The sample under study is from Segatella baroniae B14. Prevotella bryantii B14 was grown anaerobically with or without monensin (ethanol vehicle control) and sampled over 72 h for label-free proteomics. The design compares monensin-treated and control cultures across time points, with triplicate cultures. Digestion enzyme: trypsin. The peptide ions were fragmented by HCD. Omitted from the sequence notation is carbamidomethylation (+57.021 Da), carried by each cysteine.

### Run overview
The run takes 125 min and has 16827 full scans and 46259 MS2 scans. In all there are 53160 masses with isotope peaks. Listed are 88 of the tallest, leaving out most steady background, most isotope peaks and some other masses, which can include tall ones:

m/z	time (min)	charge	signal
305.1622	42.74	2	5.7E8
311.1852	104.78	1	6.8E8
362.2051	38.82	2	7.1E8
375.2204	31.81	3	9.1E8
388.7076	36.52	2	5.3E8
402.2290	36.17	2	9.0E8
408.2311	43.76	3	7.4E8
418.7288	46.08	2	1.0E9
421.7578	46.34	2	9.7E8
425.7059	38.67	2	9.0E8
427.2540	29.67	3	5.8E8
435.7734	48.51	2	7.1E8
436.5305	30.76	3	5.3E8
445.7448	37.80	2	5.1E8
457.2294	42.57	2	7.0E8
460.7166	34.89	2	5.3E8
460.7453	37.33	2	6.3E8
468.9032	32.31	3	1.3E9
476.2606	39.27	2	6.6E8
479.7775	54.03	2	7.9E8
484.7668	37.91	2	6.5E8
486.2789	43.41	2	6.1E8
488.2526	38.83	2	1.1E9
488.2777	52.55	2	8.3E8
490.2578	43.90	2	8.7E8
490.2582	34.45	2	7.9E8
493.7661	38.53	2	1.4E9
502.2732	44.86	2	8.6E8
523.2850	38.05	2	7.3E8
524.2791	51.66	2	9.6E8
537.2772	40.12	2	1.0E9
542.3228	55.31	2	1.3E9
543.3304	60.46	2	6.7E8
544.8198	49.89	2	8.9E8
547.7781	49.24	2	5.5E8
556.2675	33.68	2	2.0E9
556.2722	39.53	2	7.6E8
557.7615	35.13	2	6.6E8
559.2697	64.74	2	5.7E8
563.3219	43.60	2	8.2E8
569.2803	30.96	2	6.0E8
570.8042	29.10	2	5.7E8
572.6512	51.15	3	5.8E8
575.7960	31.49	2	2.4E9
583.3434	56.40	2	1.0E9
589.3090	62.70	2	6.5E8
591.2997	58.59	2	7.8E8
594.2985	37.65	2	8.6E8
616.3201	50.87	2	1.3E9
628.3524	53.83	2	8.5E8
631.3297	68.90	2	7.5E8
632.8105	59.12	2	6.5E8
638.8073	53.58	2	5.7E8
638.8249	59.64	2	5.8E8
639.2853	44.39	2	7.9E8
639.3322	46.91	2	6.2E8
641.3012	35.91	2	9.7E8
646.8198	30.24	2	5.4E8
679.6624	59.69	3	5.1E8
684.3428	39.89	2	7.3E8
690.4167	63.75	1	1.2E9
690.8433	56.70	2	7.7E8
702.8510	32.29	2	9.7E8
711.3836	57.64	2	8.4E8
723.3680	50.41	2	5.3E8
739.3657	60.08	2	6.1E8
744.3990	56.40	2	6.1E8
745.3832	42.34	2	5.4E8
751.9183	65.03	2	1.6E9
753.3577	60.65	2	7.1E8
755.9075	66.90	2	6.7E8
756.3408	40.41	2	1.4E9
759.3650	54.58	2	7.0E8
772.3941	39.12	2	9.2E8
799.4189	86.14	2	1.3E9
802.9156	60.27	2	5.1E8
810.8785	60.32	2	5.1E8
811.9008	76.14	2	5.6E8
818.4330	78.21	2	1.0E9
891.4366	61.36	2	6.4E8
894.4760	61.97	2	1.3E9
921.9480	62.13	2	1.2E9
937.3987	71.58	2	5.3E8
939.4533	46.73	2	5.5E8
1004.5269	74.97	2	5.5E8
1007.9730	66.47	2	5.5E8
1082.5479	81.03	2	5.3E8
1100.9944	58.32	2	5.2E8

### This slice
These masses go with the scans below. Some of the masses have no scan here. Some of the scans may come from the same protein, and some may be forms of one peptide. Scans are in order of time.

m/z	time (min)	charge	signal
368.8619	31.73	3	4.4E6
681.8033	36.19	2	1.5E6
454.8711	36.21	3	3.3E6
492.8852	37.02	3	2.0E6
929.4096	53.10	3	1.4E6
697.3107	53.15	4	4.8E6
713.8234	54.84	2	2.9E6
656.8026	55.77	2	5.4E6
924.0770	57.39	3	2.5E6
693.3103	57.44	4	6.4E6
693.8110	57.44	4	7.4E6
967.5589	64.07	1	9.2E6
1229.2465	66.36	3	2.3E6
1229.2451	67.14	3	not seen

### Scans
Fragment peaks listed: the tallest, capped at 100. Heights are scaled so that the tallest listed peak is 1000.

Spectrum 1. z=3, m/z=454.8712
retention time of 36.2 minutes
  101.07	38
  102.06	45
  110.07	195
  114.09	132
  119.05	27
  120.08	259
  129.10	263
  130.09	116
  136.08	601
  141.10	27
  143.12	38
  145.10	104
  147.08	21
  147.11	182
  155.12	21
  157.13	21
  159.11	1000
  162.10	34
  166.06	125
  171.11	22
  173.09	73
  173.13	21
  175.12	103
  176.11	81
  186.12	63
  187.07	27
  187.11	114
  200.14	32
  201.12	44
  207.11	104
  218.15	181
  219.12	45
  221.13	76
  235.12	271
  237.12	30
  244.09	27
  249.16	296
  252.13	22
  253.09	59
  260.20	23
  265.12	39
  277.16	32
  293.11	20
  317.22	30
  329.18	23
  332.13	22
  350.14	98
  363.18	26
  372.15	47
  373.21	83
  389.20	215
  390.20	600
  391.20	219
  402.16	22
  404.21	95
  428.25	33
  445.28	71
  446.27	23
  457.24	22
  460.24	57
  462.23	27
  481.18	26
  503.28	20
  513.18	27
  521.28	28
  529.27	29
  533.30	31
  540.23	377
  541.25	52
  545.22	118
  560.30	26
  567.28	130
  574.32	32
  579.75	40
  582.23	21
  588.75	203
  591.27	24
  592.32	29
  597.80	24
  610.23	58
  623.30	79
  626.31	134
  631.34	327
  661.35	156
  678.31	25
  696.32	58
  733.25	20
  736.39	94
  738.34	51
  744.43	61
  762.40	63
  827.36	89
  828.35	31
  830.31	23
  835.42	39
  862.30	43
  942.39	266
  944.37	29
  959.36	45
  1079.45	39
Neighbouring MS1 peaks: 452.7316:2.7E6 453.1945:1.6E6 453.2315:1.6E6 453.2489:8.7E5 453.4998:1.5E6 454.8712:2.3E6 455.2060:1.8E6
What it could be:
- SVPHDMEYGEAK, probability 0.99
Peak labels: 102.06 (immonium E), 110.07 (immonium H), 129.10 (y1-18), 130.09 (y1-17), 136.08 (immonium Y), 147.11 (y1), 159.11 (a2), 187.11 (b2), 200.14 (y2-18), 201.12 (y2-17), 218.15 (y2), 329.18 (y3-18), 350.14 (internal PHD), 404.21 (y4), 481.18 (internal PHDM), 513.18 (internal HDME), 540.23 (y9^2), 567.28 (y5), 579.75 (y10-18^2), 588.75 (y10^2), 610.23 (internal PHDME), 678.31 (y6-18), 696.32 (y6), 827.36 (y7), 942.39 (y8), 1079.45 (y9)

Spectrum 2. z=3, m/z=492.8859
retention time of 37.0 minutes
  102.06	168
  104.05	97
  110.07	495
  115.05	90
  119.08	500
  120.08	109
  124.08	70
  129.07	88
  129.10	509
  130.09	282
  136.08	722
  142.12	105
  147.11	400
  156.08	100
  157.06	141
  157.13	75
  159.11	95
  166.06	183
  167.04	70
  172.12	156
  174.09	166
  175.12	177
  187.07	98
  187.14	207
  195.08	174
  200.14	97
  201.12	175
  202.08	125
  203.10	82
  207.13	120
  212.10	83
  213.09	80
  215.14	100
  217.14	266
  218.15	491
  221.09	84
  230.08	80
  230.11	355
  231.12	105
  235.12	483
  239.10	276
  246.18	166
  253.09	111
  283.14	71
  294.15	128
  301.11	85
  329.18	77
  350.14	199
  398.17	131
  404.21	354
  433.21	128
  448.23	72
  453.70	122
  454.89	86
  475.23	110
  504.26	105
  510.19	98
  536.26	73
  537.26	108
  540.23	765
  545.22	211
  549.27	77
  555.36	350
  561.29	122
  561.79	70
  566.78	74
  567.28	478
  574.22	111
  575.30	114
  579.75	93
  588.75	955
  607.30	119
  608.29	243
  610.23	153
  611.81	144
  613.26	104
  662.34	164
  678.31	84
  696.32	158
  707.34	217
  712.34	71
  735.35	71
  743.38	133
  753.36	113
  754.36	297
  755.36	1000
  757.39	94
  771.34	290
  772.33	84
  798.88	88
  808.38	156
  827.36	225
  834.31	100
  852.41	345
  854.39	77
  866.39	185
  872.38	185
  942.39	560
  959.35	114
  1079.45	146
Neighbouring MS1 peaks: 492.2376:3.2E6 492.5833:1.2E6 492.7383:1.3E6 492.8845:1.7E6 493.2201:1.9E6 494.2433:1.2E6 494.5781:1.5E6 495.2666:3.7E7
Relative to scan 1, the neutral mass is about 114.04 Da heavier. Shared peaks include scan 1's y4, y5, y6, y7, y8, y9, y9^2 and y10^2.
What it could be:
- NSVPHDMEYGEAK, probability 0.99
Peak labels: 102.06 (immonium E), 104.05 (immonium M), 110.07 (immonium H), 129.10 (y1-18), 130.09 (y1-17), 136.08 (immonium Y), 147.11 (y1), 174.09 (a2), 200.14 (y2-18), 201.12 (y2-17), 202.08 (b2), 218.15 (y2), 283.14 (b3-18), 329.18 (y3-18), 350.14 (internal PHD), 404.21 (y4), 540.23 (y9^2), 549.27 (y5-18), 567.28 (y5), 579.75 (y10-18^2), 588.75 (y10^2), 610.23 (internal PHDME), 678.31 (y6-18), 696.32 (y6), 827.36 (y7), 942.39 (y8), 1079.45 (y9)

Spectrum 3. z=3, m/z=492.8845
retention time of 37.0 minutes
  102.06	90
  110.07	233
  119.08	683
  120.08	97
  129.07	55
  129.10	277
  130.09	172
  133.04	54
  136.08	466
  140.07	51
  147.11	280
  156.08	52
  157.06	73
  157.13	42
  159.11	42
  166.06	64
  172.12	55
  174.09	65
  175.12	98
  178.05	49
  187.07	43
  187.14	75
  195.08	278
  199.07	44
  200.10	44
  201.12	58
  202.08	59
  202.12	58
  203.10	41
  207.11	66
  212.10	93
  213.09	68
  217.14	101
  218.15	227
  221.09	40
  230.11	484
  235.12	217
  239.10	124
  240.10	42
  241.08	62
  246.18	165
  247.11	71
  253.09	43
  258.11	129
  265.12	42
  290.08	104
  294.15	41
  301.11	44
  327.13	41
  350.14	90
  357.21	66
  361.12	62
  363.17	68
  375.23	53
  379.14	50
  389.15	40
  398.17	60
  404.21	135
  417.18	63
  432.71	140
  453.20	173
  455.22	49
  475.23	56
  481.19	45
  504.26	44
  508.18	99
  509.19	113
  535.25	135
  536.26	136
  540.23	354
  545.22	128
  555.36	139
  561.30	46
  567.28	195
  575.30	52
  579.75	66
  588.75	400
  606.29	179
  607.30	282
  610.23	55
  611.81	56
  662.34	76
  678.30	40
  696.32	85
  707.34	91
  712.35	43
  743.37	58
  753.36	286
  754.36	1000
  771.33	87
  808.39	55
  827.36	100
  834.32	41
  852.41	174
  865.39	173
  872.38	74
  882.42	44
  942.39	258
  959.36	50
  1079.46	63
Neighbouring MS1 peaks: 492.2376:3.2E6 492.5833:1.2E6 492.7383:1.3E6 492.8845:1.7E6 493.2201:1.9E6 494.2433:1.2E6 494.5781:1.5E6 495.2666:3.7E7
The same precursor as scan 2 and at about the same time. Recurring here: scan 2's y4, y5, y6, y7, y8, y9, y9^2 and y10^2.
What it could be:
- NSVPHDMEYGEAK, probability 0.99
Peak labels: 102.06 (immonium E), 110.07 (immonium H), 129.10 (y1-18), 130.09 (y1-17), 136.08 (immonium Y), 147.11 (y1), 174.09 (a2), 201.12 (y2-17), 202.08 (b2), 218.15 (y2), 240.10 (internal GEA-18), 258.11 (internal GEA), 350.14 (internal PHD), 404.21 (y4), 481.19 (internal PHDM), 540.23 (y9^2), 567.28 (y5), 579.75 (y10-18^2), 588.75 (y10^2), 610.23 (internal PHDME), 696.32 (y6), 827.36 (y7), 942.39 (y8), 1079.46 (y9)

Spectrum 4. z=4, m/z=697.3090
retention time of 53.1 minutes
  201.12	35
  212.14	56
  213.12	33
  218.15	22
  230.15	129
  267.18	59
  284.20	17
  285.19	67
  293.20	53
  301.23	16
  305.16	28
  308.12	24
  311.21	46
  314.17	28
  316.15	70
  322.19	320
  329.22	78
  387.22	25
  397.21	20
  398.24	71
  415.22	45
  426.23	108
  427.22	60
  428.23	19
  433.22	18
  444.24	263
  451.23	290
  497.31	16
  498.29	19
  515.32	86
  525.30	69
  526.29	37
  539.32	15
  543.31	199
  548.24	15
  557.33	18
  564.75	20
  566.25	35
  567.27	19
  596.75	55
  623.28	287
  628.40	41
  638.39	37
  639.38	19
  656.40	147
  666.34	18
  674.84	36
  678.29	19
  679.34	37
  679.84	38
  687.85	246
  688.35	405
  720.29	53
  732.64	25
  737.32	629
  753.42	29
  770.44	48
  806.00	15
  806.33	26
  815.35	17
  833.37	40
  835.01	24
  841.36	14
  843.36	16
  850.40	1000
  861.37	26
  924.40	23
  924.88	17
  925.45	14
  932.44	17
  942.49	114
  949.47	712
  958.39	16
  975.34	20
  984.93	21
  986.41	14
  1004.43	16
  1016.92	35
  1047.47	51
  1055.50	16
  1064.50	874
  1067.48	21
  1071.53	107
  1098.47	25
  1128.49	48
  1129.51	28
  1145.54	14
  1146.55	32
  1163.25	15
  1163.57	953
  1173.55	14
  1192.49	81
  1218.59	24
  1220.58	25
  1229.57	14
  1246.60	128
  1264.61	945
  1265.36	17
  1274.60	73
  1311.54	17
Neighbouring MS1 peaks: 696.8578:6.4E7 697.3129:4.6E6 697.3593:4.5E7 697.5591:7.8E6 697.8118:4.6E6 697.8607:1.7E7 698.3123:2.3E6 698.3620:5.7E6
What it could be:
- LGISGYYGQSMHNSVPHDM[Oxidation]EYGEAK, probability 0.90
Peak labels: 201.12 (y2-17), 218.15 (y2), 284.20 (b3), 564.75 (y10-64^2), 567.27 (y5), 596.75 (y10^2), 678.29 (y18^3), 732.64 (y19^3), 806.00 (y21^3), 806.33 (y14-18^2), 815.35 (y14^2), 835.01 (y22^3), 843.36 (y7), 924.40 (y16^2), 958.39 (y8), 984.93 (y18-64^2), 1016.92 (y18^2), 1098.47 (y19^2), 1128.49 (y10-64), 1192.49 (y10), 1311.54 (b24-18^2)
Probable co-eluting peptide: KTVDVLNGDEFR, charge 2, m/z 696.86; its peaks: 230.15 (b2), 322.19 (y2), 329.22 (b3), 444.24 (b4), 451.23 (y3), 543.31 (b5), 566.25 (y4), 623.28 (y5), 656.40 (b6), 737.32 (y6), 770.44 (b7), 850.40 (y7), 942.49 (b9), 949.47 (y8), 1064.50 (y9), 1071.53 (b10), 1163.57 (y10), 1264.61 (y11)

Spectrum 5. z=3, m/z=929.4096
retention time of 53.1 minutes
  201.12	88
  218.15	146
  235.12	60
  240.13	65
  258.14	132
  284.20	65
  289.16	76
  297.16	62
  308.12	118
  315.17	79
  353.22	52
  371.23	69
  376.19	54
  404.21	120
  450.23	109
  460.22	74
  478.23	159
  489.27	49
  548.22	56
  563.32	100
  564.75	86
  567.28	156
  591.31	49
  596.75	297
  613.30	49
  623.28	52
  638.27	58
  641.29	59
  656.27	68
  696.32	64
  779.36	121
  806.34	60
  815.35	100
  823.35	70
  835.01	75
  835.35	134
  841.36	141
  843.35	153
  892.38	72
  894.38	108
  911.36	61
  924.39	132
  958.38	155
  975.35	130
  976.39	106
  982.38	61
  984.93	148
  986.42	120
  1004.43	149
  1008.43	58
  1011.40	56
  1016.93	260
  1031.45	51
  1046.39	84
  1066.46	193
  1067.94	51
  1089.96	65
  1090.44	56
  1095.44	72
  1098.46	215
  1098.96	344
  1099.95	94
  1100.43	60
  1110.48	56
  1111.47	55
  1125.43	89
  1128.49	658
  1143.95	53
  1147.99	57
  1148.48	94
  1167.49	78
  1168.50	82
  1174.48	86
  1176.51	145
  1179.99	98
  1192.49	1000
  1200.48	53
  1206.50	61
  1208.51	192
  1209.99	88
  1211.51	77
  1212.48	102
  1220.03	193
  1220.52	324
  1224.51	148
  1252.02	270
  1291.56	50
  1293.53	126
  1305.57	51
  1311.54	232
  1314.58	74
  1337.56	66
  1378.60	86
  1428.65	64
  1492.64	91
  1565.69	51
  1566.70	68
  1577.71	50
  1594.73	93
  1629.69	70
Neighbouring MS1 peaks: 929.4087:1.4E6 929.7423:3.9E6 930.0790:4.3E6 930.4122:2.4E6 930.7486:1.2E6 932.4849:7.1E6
The same neutral mass as scan 4, at another charge and at about the same time. Recurring here: that scan's y8, y10, y10^2, y14^2, y16^2, y18^2, y19^2 and y22^3.
What it could be:
- LGISGYYGQSMHNSVPHDM[Oxidation]EYGEAK, probability 0.99
Peak labels: 201.12 (y2-17), 218.15 (y2), 235.12 (internal PH), 240.13 (internal GIS-18), 258.14 (internal GIS), 284.20 (b3), 308.12 (internal SGY), 315.17 (internal GISG), 353.22 (b4-18), 371.23 (b4), 404.21 (y4), 548.22 (y9^2), 563.32 (a6), 564.75 (y10-64^2), 567.28 (y5), 591.31 (b6), 596.75 (y10^2), 696.32 (y6), 779.36 (y7-64), 806.34 (y14-18^2), 815.35 (y14^2), 835.01 (y22^3), 835.35 (y22^3 isotope), 843.35 (y7), 892.38 (y16-64^2), 894.38 (y8-64), 924.39 (y16^2), 958.38 (y8), 984.93 (y18-64^2), 1008.43 (y18-17^2), 1016.93 (y18^2), 1031.45 (y9-64), 1066.46 (y19-64^2), 1089.96 (y19-17^2), 1095.44 (y9), 1098.46 (y19^2), 1098.96 (y19^2 isotope), 1110.48 (b20^2), 1128.49 (y10-64), 1147.99 (y20-64^2), 1148.48 (y20-64^2 isotope), 1174.48 (y10-18), 1176.51 (y21-64^2), 1179.99 (y20^2), 1192.49 (y10), 1208.51 (y21^2), 1211.51 (b22-18^2), 1220.52 (b22^2), 1252.02 (y22^2), 1291.56 (y11), 1311.54 (b24-18^2), 1378.60 (y12), 1492.64 (y13), 1565.69 (y14-64), 1566.70 (y14-64 isotope), 1577.71 (b15-17), 1594.73 (b15), 1629.69 (y14)

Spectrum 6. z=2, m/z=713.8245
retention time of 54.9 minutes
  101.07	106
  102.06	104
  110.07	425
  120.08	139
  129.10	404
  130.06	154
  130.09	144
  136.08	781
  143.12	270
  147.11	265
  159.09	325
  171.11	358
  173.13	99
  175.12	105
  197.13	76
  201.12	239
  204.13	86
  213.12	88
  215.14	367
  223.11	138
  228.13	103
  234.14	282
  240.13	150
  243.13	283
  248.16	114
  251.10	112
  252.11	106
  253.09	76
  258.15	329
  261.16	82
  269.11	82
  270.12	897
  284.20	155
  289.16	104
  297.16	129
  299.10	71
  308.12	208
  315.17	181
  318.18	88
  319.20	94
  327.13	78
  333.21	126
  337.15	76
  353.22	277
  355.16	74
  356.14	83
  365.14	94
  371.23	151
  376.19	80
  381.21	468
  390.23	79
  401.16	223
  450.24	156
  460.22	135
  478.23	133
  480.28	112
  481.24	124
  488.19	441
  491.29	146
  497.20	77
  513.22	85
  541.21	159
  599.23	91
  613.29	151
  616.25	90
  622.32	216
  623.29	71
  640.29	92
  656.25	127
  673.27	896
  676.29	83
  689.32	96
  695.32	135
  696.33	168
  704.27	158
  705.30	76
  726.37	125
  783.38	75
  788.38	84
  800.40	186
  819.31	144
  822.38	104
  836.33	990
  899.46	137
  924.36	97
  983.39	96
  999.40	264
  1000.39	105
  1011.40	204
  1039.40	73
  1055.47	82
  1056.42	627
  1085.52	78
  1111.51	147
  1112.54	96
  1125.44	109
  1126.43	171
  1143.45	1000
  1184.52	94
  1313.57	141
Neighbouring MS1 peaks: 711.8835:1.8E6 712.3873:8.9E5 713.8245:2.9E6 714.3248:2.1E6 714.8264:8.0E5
Against scan 5, the neutral mass is about 1359.57 Da lighter. Shared peaks include scan 5's b3 and b4. Shifted by that mass: that scan's y14 to 270.12 (y2 here).
What it could be:
- LGISGYYGQSMHN, probability 0.99
Peak labels: 101.07 (immonium Q), 110.07 (immonium H), 136.08 (immonium Y), 143.12 (a2), 171.11 (b2), 173.13 (internal IS-28), 201.12 (internal IS), 240.13 (internal GIS-18), 252.11 (y2-18), 253.09 (y2-17), 258.15 (internal GIS), 269.11 (internal MH), 270.12 (y2), 284.20 (b3), 308.12 (internal SGY), 315.17 (internal GISG), 327.13 (internal YY), 353.22 (b4-18), 356.14 (internal SMH), 371.23 (b4), 401.16 (y3), 488.19 (y4), 599.23 (y5-17), 616.25 (y5), 656.25 (y6-17), 673.27 (y6), 819.31 (y7-17), 836.33 (y7), 999.40 (y8), 1039.40 (y9-17), 1056.42 (y9), 1125.44 (y10-18), 1126.43 (y10-17), 1143.45 (y10), 1313.57 (y12)

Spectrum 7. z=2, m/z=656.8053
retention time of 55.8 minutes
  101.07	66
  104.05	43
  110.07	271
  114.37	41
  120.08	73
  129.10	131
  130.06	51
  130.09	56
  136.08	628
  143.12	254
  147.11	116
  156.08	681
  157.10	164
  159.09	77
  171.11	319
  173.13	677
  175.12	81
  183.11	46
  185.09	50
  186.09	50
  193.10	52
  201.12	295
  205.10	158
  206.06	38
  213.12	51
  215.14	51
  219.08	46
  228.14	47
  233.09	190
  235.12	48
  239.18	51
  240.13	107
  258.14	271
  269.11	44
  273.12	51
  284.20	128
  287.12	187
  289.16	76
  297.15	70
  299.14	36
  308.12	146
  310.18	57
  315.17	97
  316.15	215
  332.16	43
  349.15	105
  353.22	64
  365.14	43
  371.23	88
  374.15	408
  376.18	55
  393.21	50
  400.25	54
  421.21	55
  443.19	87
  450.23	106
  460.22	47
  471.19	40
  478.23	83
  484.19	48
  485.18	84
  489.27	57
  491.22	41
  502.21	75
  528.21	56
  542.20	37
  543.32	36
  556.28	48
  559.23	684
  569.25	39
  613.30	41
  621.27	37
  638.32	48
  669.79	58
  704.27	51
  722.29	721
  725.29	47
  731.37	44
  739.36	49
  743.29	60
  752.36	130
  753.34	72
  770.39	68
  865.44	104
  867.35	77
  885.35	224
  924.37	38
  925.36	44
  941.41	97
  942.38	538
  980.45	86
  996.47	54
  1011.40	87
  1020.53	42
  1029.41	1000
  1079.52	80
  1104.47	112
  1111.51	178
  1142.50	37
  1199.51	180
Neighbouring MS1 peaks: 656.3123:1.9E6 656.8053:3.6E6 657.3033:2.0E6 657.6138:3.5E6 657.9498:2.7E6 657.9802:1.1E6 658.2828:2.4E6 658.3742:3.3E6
Against scan 6, the neutral mass is about 114.04 Da lighter. Shared peaks include scan 6's b2, b3 and b4. Moved by the same mass: that scan's y2 to 156.08 (y1 here), y3 to 287.12 (y2 here), y4 to 374.15 (y3 here), y5 to 502.21 (y4 here), y6 to 559.23 (y5 here).
What it could be:
- LGISGYYGQSMH, probability 0.99
Peak labels: 101.07 (immonium Q), 104.05 (immonium M), 110.07 (immonium H), 136.08 (immonium Y), 143.12 (a2), 156.08 (y1), 171.11 (b2), 173.13 (internal IS-28), 183.11 (internal IS-18), 186.09 (internal GQ), 201.12 (internal IS), 219.08 (internal SM), 240.13 (internal GIS-18), 258.14 (internal GIS), 269.11 (y2-18), 273.12 (internal GQS), 284.20 (b3), 287.12 (y2), 308.12 (internal SGY), 315.17 (internal GISG), 349.15 (internal YGQ), 353.22 (b4-18), 371.23 (b4), 374.15 (y3), 471.19 (internal SGYY), 484.19 (y4-18), 485.18 (y4-17), 502.21 (y4), 542.20 (y5-17), 559.23 (y5), 704.27 (y6-18), 722.29 (y6), 867.35 (y7-18), 885.35 (y7), 924.37 (y8-18), 942.38 (y8), 1011.40 (y9-18), 1029.41 (y9), 1142.50 (y10), 1199.51 (y11)

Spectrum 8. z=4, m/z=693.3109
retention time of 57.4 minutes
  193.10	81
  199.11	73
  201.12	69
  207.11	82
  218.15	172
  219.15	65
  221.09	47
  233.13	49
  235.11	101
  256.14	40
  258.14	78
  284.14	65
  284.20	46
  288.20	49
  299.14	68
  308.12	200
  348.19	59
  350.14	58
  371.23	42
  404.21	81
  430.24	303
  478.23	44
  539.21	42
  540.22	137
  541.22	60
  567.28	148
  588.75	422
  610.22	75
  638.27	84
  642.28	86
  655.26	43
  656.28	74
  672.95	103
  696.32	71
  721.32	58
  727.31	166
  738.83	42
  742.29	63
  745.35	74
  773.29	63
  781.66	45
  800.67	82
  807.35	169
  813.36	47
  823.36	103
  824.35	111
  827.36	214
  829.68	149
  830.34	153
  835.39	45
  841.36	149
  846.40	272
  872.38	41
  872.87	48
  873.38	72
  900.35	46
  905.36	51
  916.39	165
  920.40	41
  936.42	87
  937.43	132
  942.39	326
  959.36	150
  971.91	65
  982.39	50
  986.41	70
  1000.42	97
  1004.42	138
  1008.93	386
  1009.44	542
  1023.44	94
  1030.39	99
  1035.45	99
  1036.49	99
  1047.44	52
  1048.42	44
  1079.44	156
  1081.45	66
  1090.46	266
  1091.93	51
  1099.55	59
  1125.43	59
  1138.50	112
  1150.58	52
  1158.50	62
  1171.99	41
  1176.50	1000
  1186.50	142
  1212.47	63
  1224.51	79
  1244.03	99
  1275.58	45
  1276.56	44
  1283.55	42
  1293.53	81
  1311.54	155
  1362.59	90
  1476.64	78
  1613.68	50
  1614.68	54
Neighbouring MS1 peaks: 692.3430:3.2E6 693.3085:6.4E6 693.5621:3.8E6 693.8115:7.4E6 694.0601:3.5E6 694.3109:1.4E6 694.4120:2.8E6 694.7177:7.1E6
Relative to scan 4, this peptide measures about 15.99 Da lighter. Shared peaks include scan 4's b3, y2 and y5. Moved by the same mass, divided by the ion's charge: that scan's y7 to 827.36, y8 to 942.39, y10 to 1176.50, y10^2 to 588.75, y14^2 to 807.35.
What it could be:
- LGISGYYGQSMHNSVPHDMEYGEAK, probability 0.99
Peak labels: 193.10 (internal GY-28), 201.12 (y2-17), 218.15 (y2), 221.09 (internal GY), 258.14 (internal GIS), 284.14 (y5^2), 284.20 (b3), 308.12 (internal SGY), 350.14 (internal PHD), 371.23 (b4), 404.21 (y4), 540.22 (y9^2), 567.28 (y5), 588.75 (y10^2), 610.22 (internal PHDME), 672.95 (y18^3), 696.32 (y6), 727.31 (y19^3), 738.83 (y13^2), 773.29 (internal PHDMEY), 781.66 (y20^3), 800.67 (y21^3), 807.35 (y14^2), 827.36 (y7), 829.68 (y22^3), 846.40 (b16^2), 872.87 (y15^2), 873.38 (y15^2 isotope), 916.39 (y16^2), 942.39 (y8), 971.91 (y17-17^2), 1000.42 (y18-17^2), 1008.93 (y18^2), 1009.44 (y18^2 isotope), 1079.44 (y9), 1081.45 (y19-18^2), 1090.46 (y19^2), 1158.50 (y10-18), 1171.99 (y20^2), 1176.50 (y10), 1244.03 (y22^2), 1275.58 (y11), 1362.59 (y12), 1476.64 (y13), 1613.68 (y14), 1614.68 (y14 isotope)

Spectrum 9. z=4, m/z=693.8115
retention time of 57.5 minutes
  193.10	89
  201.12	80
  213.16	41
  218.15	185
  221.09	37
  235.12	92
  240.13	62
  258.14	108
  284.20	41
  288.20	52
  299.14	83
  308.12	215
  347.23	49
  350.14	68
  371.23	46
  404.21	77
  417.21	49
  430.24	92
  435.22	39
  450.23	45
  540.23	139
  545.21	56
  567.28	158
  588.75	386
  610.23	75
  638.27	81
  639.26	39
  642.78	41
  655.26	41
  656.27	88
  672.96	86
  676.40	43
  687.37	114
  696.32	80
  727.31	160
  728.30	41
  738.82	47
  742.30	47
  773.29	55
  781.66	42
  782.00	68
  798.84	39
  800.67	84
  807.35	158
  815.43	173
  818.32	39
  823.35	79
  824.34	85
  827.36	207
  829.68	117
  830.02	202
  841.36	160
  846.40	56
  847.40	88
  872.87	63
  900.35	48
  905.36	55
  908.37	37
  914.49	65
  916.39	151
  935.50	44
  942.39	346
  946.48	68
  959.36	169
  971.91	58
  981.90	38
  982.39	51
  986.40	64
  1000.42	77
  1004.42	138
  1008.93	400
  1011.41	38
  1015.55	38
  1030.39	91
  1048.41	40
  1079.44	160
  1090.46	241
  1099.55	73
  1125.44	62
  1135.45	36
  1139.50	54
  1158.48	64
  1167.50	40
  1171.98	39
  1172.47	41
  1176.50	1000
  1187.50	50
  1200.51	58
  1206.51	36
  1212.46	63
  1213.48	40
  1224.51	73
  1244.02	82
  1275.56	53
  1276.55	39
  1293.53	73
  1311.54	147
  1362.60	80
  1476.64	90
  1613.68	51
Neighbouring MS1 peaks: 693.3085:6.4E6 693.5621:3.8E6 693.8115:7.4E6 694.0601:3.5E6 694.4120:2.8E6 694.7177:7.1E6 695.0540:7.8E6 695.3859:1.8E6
What it could be:
- LGISGYYGQSMHNSVPHDMEYGEAK as its M+2 isotope, probability 0.99
Peak labels: 193.10 (internal GY-28), 201.12 (y2-17), 218.15 (y2), 221.09 (internal GY), 235.12 (internal PH), 240.13 (internal GIS-18), 258.14 (internal GIS), 284.20 (b3), 308.12 (internal SGY), 350.14 (internal PHD), 371.23 (b4), 404.21 (y4), 540.23 (y9^2), 567.28 (y5), 588.75 (y10^2), 610.23 (internal PHDME), 672.96 (y18^3), 696.32 (y6), 727.31 (y19^3), 738.82 (y13^2), 773.29 (internal PHDMEY), 781.66 (y20^3), 782.00 (y20^3 isotope), 798.84 (y14-17^2), 800.67 (y21^3), 807.35 (y14^2), 827.36 (y7), 829.68 (y22^3), 830.02 (y22^3 isotope), 846.40 (b16^2), 872.87 (y15^2), 916.39 (y16^2), 942.39 (y8), 971.91 (y17-17^2), 1000.42 (y18-17^2), 1008.93 (y18^2), 1079.44 (y9), 1090.46 (y19^2), 1158.48 (y10-18), 1171.98 (y20^2), 1176.50 (y10), 1200.51 (y21^2), 1244.02 (y22^2), 1275.56 (y11), 1362.60 (y12), 1476.64 (y13)

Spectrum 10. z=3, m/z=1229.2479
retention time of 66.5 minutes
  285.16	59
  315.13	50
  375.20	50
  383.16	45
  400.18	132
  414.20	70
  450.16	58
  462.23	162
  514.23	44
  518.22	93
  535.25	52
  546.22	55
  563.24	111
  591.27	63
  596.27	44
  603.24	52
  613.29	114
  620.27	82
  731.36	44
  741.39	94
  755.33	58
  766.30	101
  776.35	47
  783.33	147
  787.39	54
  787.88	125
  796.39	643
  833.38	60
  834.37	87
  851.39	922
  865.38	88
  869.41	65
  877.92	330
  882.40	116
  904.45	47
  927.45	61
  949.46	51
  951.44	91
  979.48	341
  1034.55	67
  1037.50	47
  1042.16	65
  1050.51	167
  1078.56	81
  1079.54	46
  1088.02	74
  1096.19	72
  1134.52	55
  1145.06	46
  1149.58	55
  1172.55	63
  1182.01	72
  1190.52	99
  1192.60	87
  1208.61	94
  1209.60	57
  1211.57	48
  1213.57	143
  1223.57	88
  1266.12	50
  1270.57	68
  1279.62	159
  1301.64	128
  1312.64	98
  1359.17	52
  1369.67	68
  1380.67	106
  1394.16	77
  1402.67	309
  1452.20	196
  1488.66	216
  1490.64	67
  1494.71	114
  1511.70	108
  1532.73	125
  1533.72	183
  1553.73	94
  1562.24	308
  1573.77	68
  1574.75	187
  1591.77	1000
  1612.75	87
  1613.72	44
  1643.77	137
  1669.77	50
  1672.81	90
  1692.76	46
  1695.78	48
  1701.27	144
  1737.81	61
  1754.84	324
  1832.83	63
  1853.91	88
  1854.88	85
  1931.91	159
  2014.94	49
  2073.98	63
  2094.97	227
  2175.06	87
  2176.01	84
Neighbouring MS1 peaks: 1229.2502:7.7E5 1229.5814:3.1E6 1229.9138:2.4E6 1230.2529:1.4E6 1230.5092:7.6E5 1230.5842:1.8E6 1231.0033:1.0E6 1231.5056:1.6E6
What it could be:
- GNIDYGYVSDADKITGYVYPNTSNVKPYESGNGK, probability 0.99
Peak labels: 285.16 (b3), 375.20 (y4), 383.16 (b4-17), 400.18 (b4), 462.23 (y5), 514.23 (internal PNTSN), 535.25 (a5), 546.22 (b5-17), 563.24 (b5), 591.27 (y6), 603.24 (b6-17), 613.29 (internal PNTSNV), 620.27 (b6), 755.33 (a7), 766.30 (b7-17), 783.33 (b7), 787.39 (y15-18^2), 787.88 (y15-17^2), 796.39 (y15^2), 833.38 (y8-18), 834.37 (y8-17), 851.39 (y8), 865.38 (b8-17), 869.41 (y16-17^2), 877.92 (y16^2), 882.40 (b8), 927.45 (y17^2), 979.48 (y9), 1037.50 (y19^2), 1078.56 (y10), 1088.02 (y20^2), 1134.52 (y31^3), 1192.60 (y11), 1208.61 (y22^2), 1223.57 (prec-17^3), 1266.12 (y23^2), 1279.62 (y12), 1301.64 (y24^2), 1359.17 (y25^2), 1380.67 (y13), 1394.16 (y26-17^2), 1402.67 (y26^2), 1452.20 (y27^2), 1494.71 (y14), 1511.70 (b14), 1533.72 (y28^2), 1553.73 (y29-17^2), 1562.24 (y29^2), 1573.77 (y15-18), 1574.75 (y15-17), 1591.77 (y15), 1612.75 (b15), 1643.77 (y30^2), 1669.77 (b16), 1692.76 (y31-17^2), 1701.27 (y31^2), 1737.81 (y16-17), 1754.84 (y16), 1832.83 (b17), 1853.91 (y17), 1931.91 (b18), 2073.98 (y19), 2094.97 (b19), 2175.06 (y20)

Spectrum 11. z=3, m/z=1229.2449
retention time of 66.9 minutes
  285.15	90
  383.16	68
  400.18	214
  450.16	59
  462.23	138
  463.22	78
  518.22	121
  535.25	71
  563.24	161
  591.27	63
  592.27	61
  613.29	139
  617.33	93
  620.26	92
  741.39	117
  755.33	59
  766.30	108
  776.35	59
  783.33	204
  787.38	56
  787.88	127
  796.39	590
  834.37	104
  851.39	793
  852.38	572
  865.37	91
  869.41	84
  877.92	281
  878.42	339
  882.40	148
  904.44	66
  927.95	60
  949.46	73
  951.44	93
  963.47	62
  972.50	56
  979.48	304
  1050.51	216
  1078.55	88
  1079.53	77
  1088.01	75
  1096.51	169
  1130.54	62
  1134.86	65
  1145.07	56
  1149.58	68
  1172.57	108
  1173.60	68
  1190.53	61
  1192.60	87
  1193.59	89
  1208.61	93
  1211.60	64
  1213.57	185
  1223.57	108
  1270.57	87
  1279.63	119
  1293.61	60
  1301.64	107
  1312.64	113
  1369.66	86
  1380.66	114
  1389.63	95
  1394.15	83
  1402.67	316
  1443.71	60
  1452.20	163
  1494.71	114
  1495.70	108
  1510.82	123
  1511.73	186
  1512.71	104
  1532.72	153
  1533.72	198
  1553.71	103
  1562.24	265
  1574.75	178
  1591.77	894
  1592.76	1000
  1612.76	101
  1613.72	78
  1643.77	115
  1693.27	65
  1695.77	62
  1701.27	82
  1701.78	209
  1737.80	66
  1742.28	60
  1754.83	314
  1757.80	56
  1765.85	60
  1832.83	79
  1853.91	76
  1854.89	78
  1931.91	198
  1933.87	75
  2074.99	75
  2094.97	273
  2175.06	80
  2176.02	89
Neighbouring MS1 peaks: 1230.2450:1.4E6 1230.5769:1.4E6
Same precursor as scan 10 and at about the same time. Recurring here: that scan's y22^2, y24^2, y26^2, y27^2, y28^2, y29^2, y30^2 and y31^2.
What it could be:
- GNIDYGYVSDADKITGYVYPNTSNVKPYESGNGK, probability 0.99
Peak labels: 285.15 (b3), 383.16 (b4-17), 400.18 (b4), 462.23 (y5), 535.25 (a5), 563.24 (b5), 591.27 (y6), 613.29 (internal PNTSNV), 620.26 (b6), 755.33 (a7), 766.30 (b7-17), 783.33 (b7), 787.38 (y15-18^2), 787.88 (y15-17^2), 796.39 (y15^2), 834.37 (y8-17), 851.39 (y8), 865.37 (b8-17), 869.41 (y16-17^2), 877.92 (y16^2), 878.42 (y16^2 isotope), 882.40 (b8), 979.48 (y9), 1078.55 (y10), 1088.01 (y20^2), 1096.51 (b20^2), 1192.60 (y11), 1193.59 (y11 isotope), 1208.61 (y22^2), 1223.57 (prec-17^3), 1279.63 (y12), 1301.64 (y24^2), 1380.66 (y13), 1394.15 (y26-17^2), 1402.67 (y26^2), 1452.20 (y27^2), 1494.71 (y14), 1533.72 (y28^2), 1553.71 (y29-17^2), 1562.24 (y29^2), 1574.75 (y15-17), 1591.77 (y15), 1592.76 (y15 isotope), 1612.76 (b15), 1643.77 (y30^2), 1701.27 (y31^2), 1701.78 (y31^2 isotope), 1737.80 (y16-17), 1754.83 (y16), 1832.83 (b17), 1853.91 (y17), 1931.91 (b18), 2094.97 (b19), 2175.06 (y20)

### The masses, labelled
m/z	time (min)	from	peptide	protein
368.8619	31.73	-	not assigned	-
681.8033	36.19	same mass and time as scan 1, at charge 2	SVPHDMEYGEAK	Uncharacterized protein (D8DZR0)
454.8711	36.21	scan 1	SVPHDMEYGEAK	Uncharacterized protein (D8DZR0)
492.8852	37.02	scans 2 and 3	NSVPHDMEYGEAK	Uncharacterized protein (D8DZR0)
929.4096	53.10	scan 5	LGISGYYGQSMHNSVPHDM[Oxidation]EYGEAK	Uncharacterized protein (D8DZR0)
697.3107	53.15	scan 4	LGISGYYGQSMHNSVPHDM[Oxidation]EYGEAK	Uncharacterized protein (D8DZR0)
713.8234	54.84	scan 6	LGISGYYGQSMHN	Uncharacterized protein (D8DZR0)
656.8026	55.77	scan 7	LGISGYYGQSMH	Uncharacterized protein (D8DZR0)
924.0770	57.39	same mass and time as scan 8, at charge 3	LGISGYYGQSMHNSVPHDMEYGEAK	Uncharacterized protein (D8DZR0)
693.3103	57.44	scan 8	LGISGYYGQSMHNSVPHDMEYGEAK	Uncharacterized protein (D8DZR0)
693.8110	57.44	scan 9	LGISGYYGQSMHNSVPHDMEYGEAK as its M+2 isotope	Uncharacterized protein (D8DZR0)
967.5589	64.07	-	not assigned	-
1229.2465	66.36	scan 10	GNIDYGYVSDADKITGYVYPNTSNVKPYESGNGK	Uncharacterized protein (D8DZR0)
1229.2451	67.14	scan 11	GNIDYGYVSDADKITGYVYPNTSNVKPYESGNGK	Uncharacterized protein (D8DZR0)

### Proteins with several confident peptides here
- Scans 1, 2, 3, 4, 5, 6, 7, 8, 9, 10 and 11: 6 peptides of Uncharacterized protein (PBR_0667, D8DZR0, Segatella baroniae). These scans cover residues 253-277 and 301-334 of its 435 residues.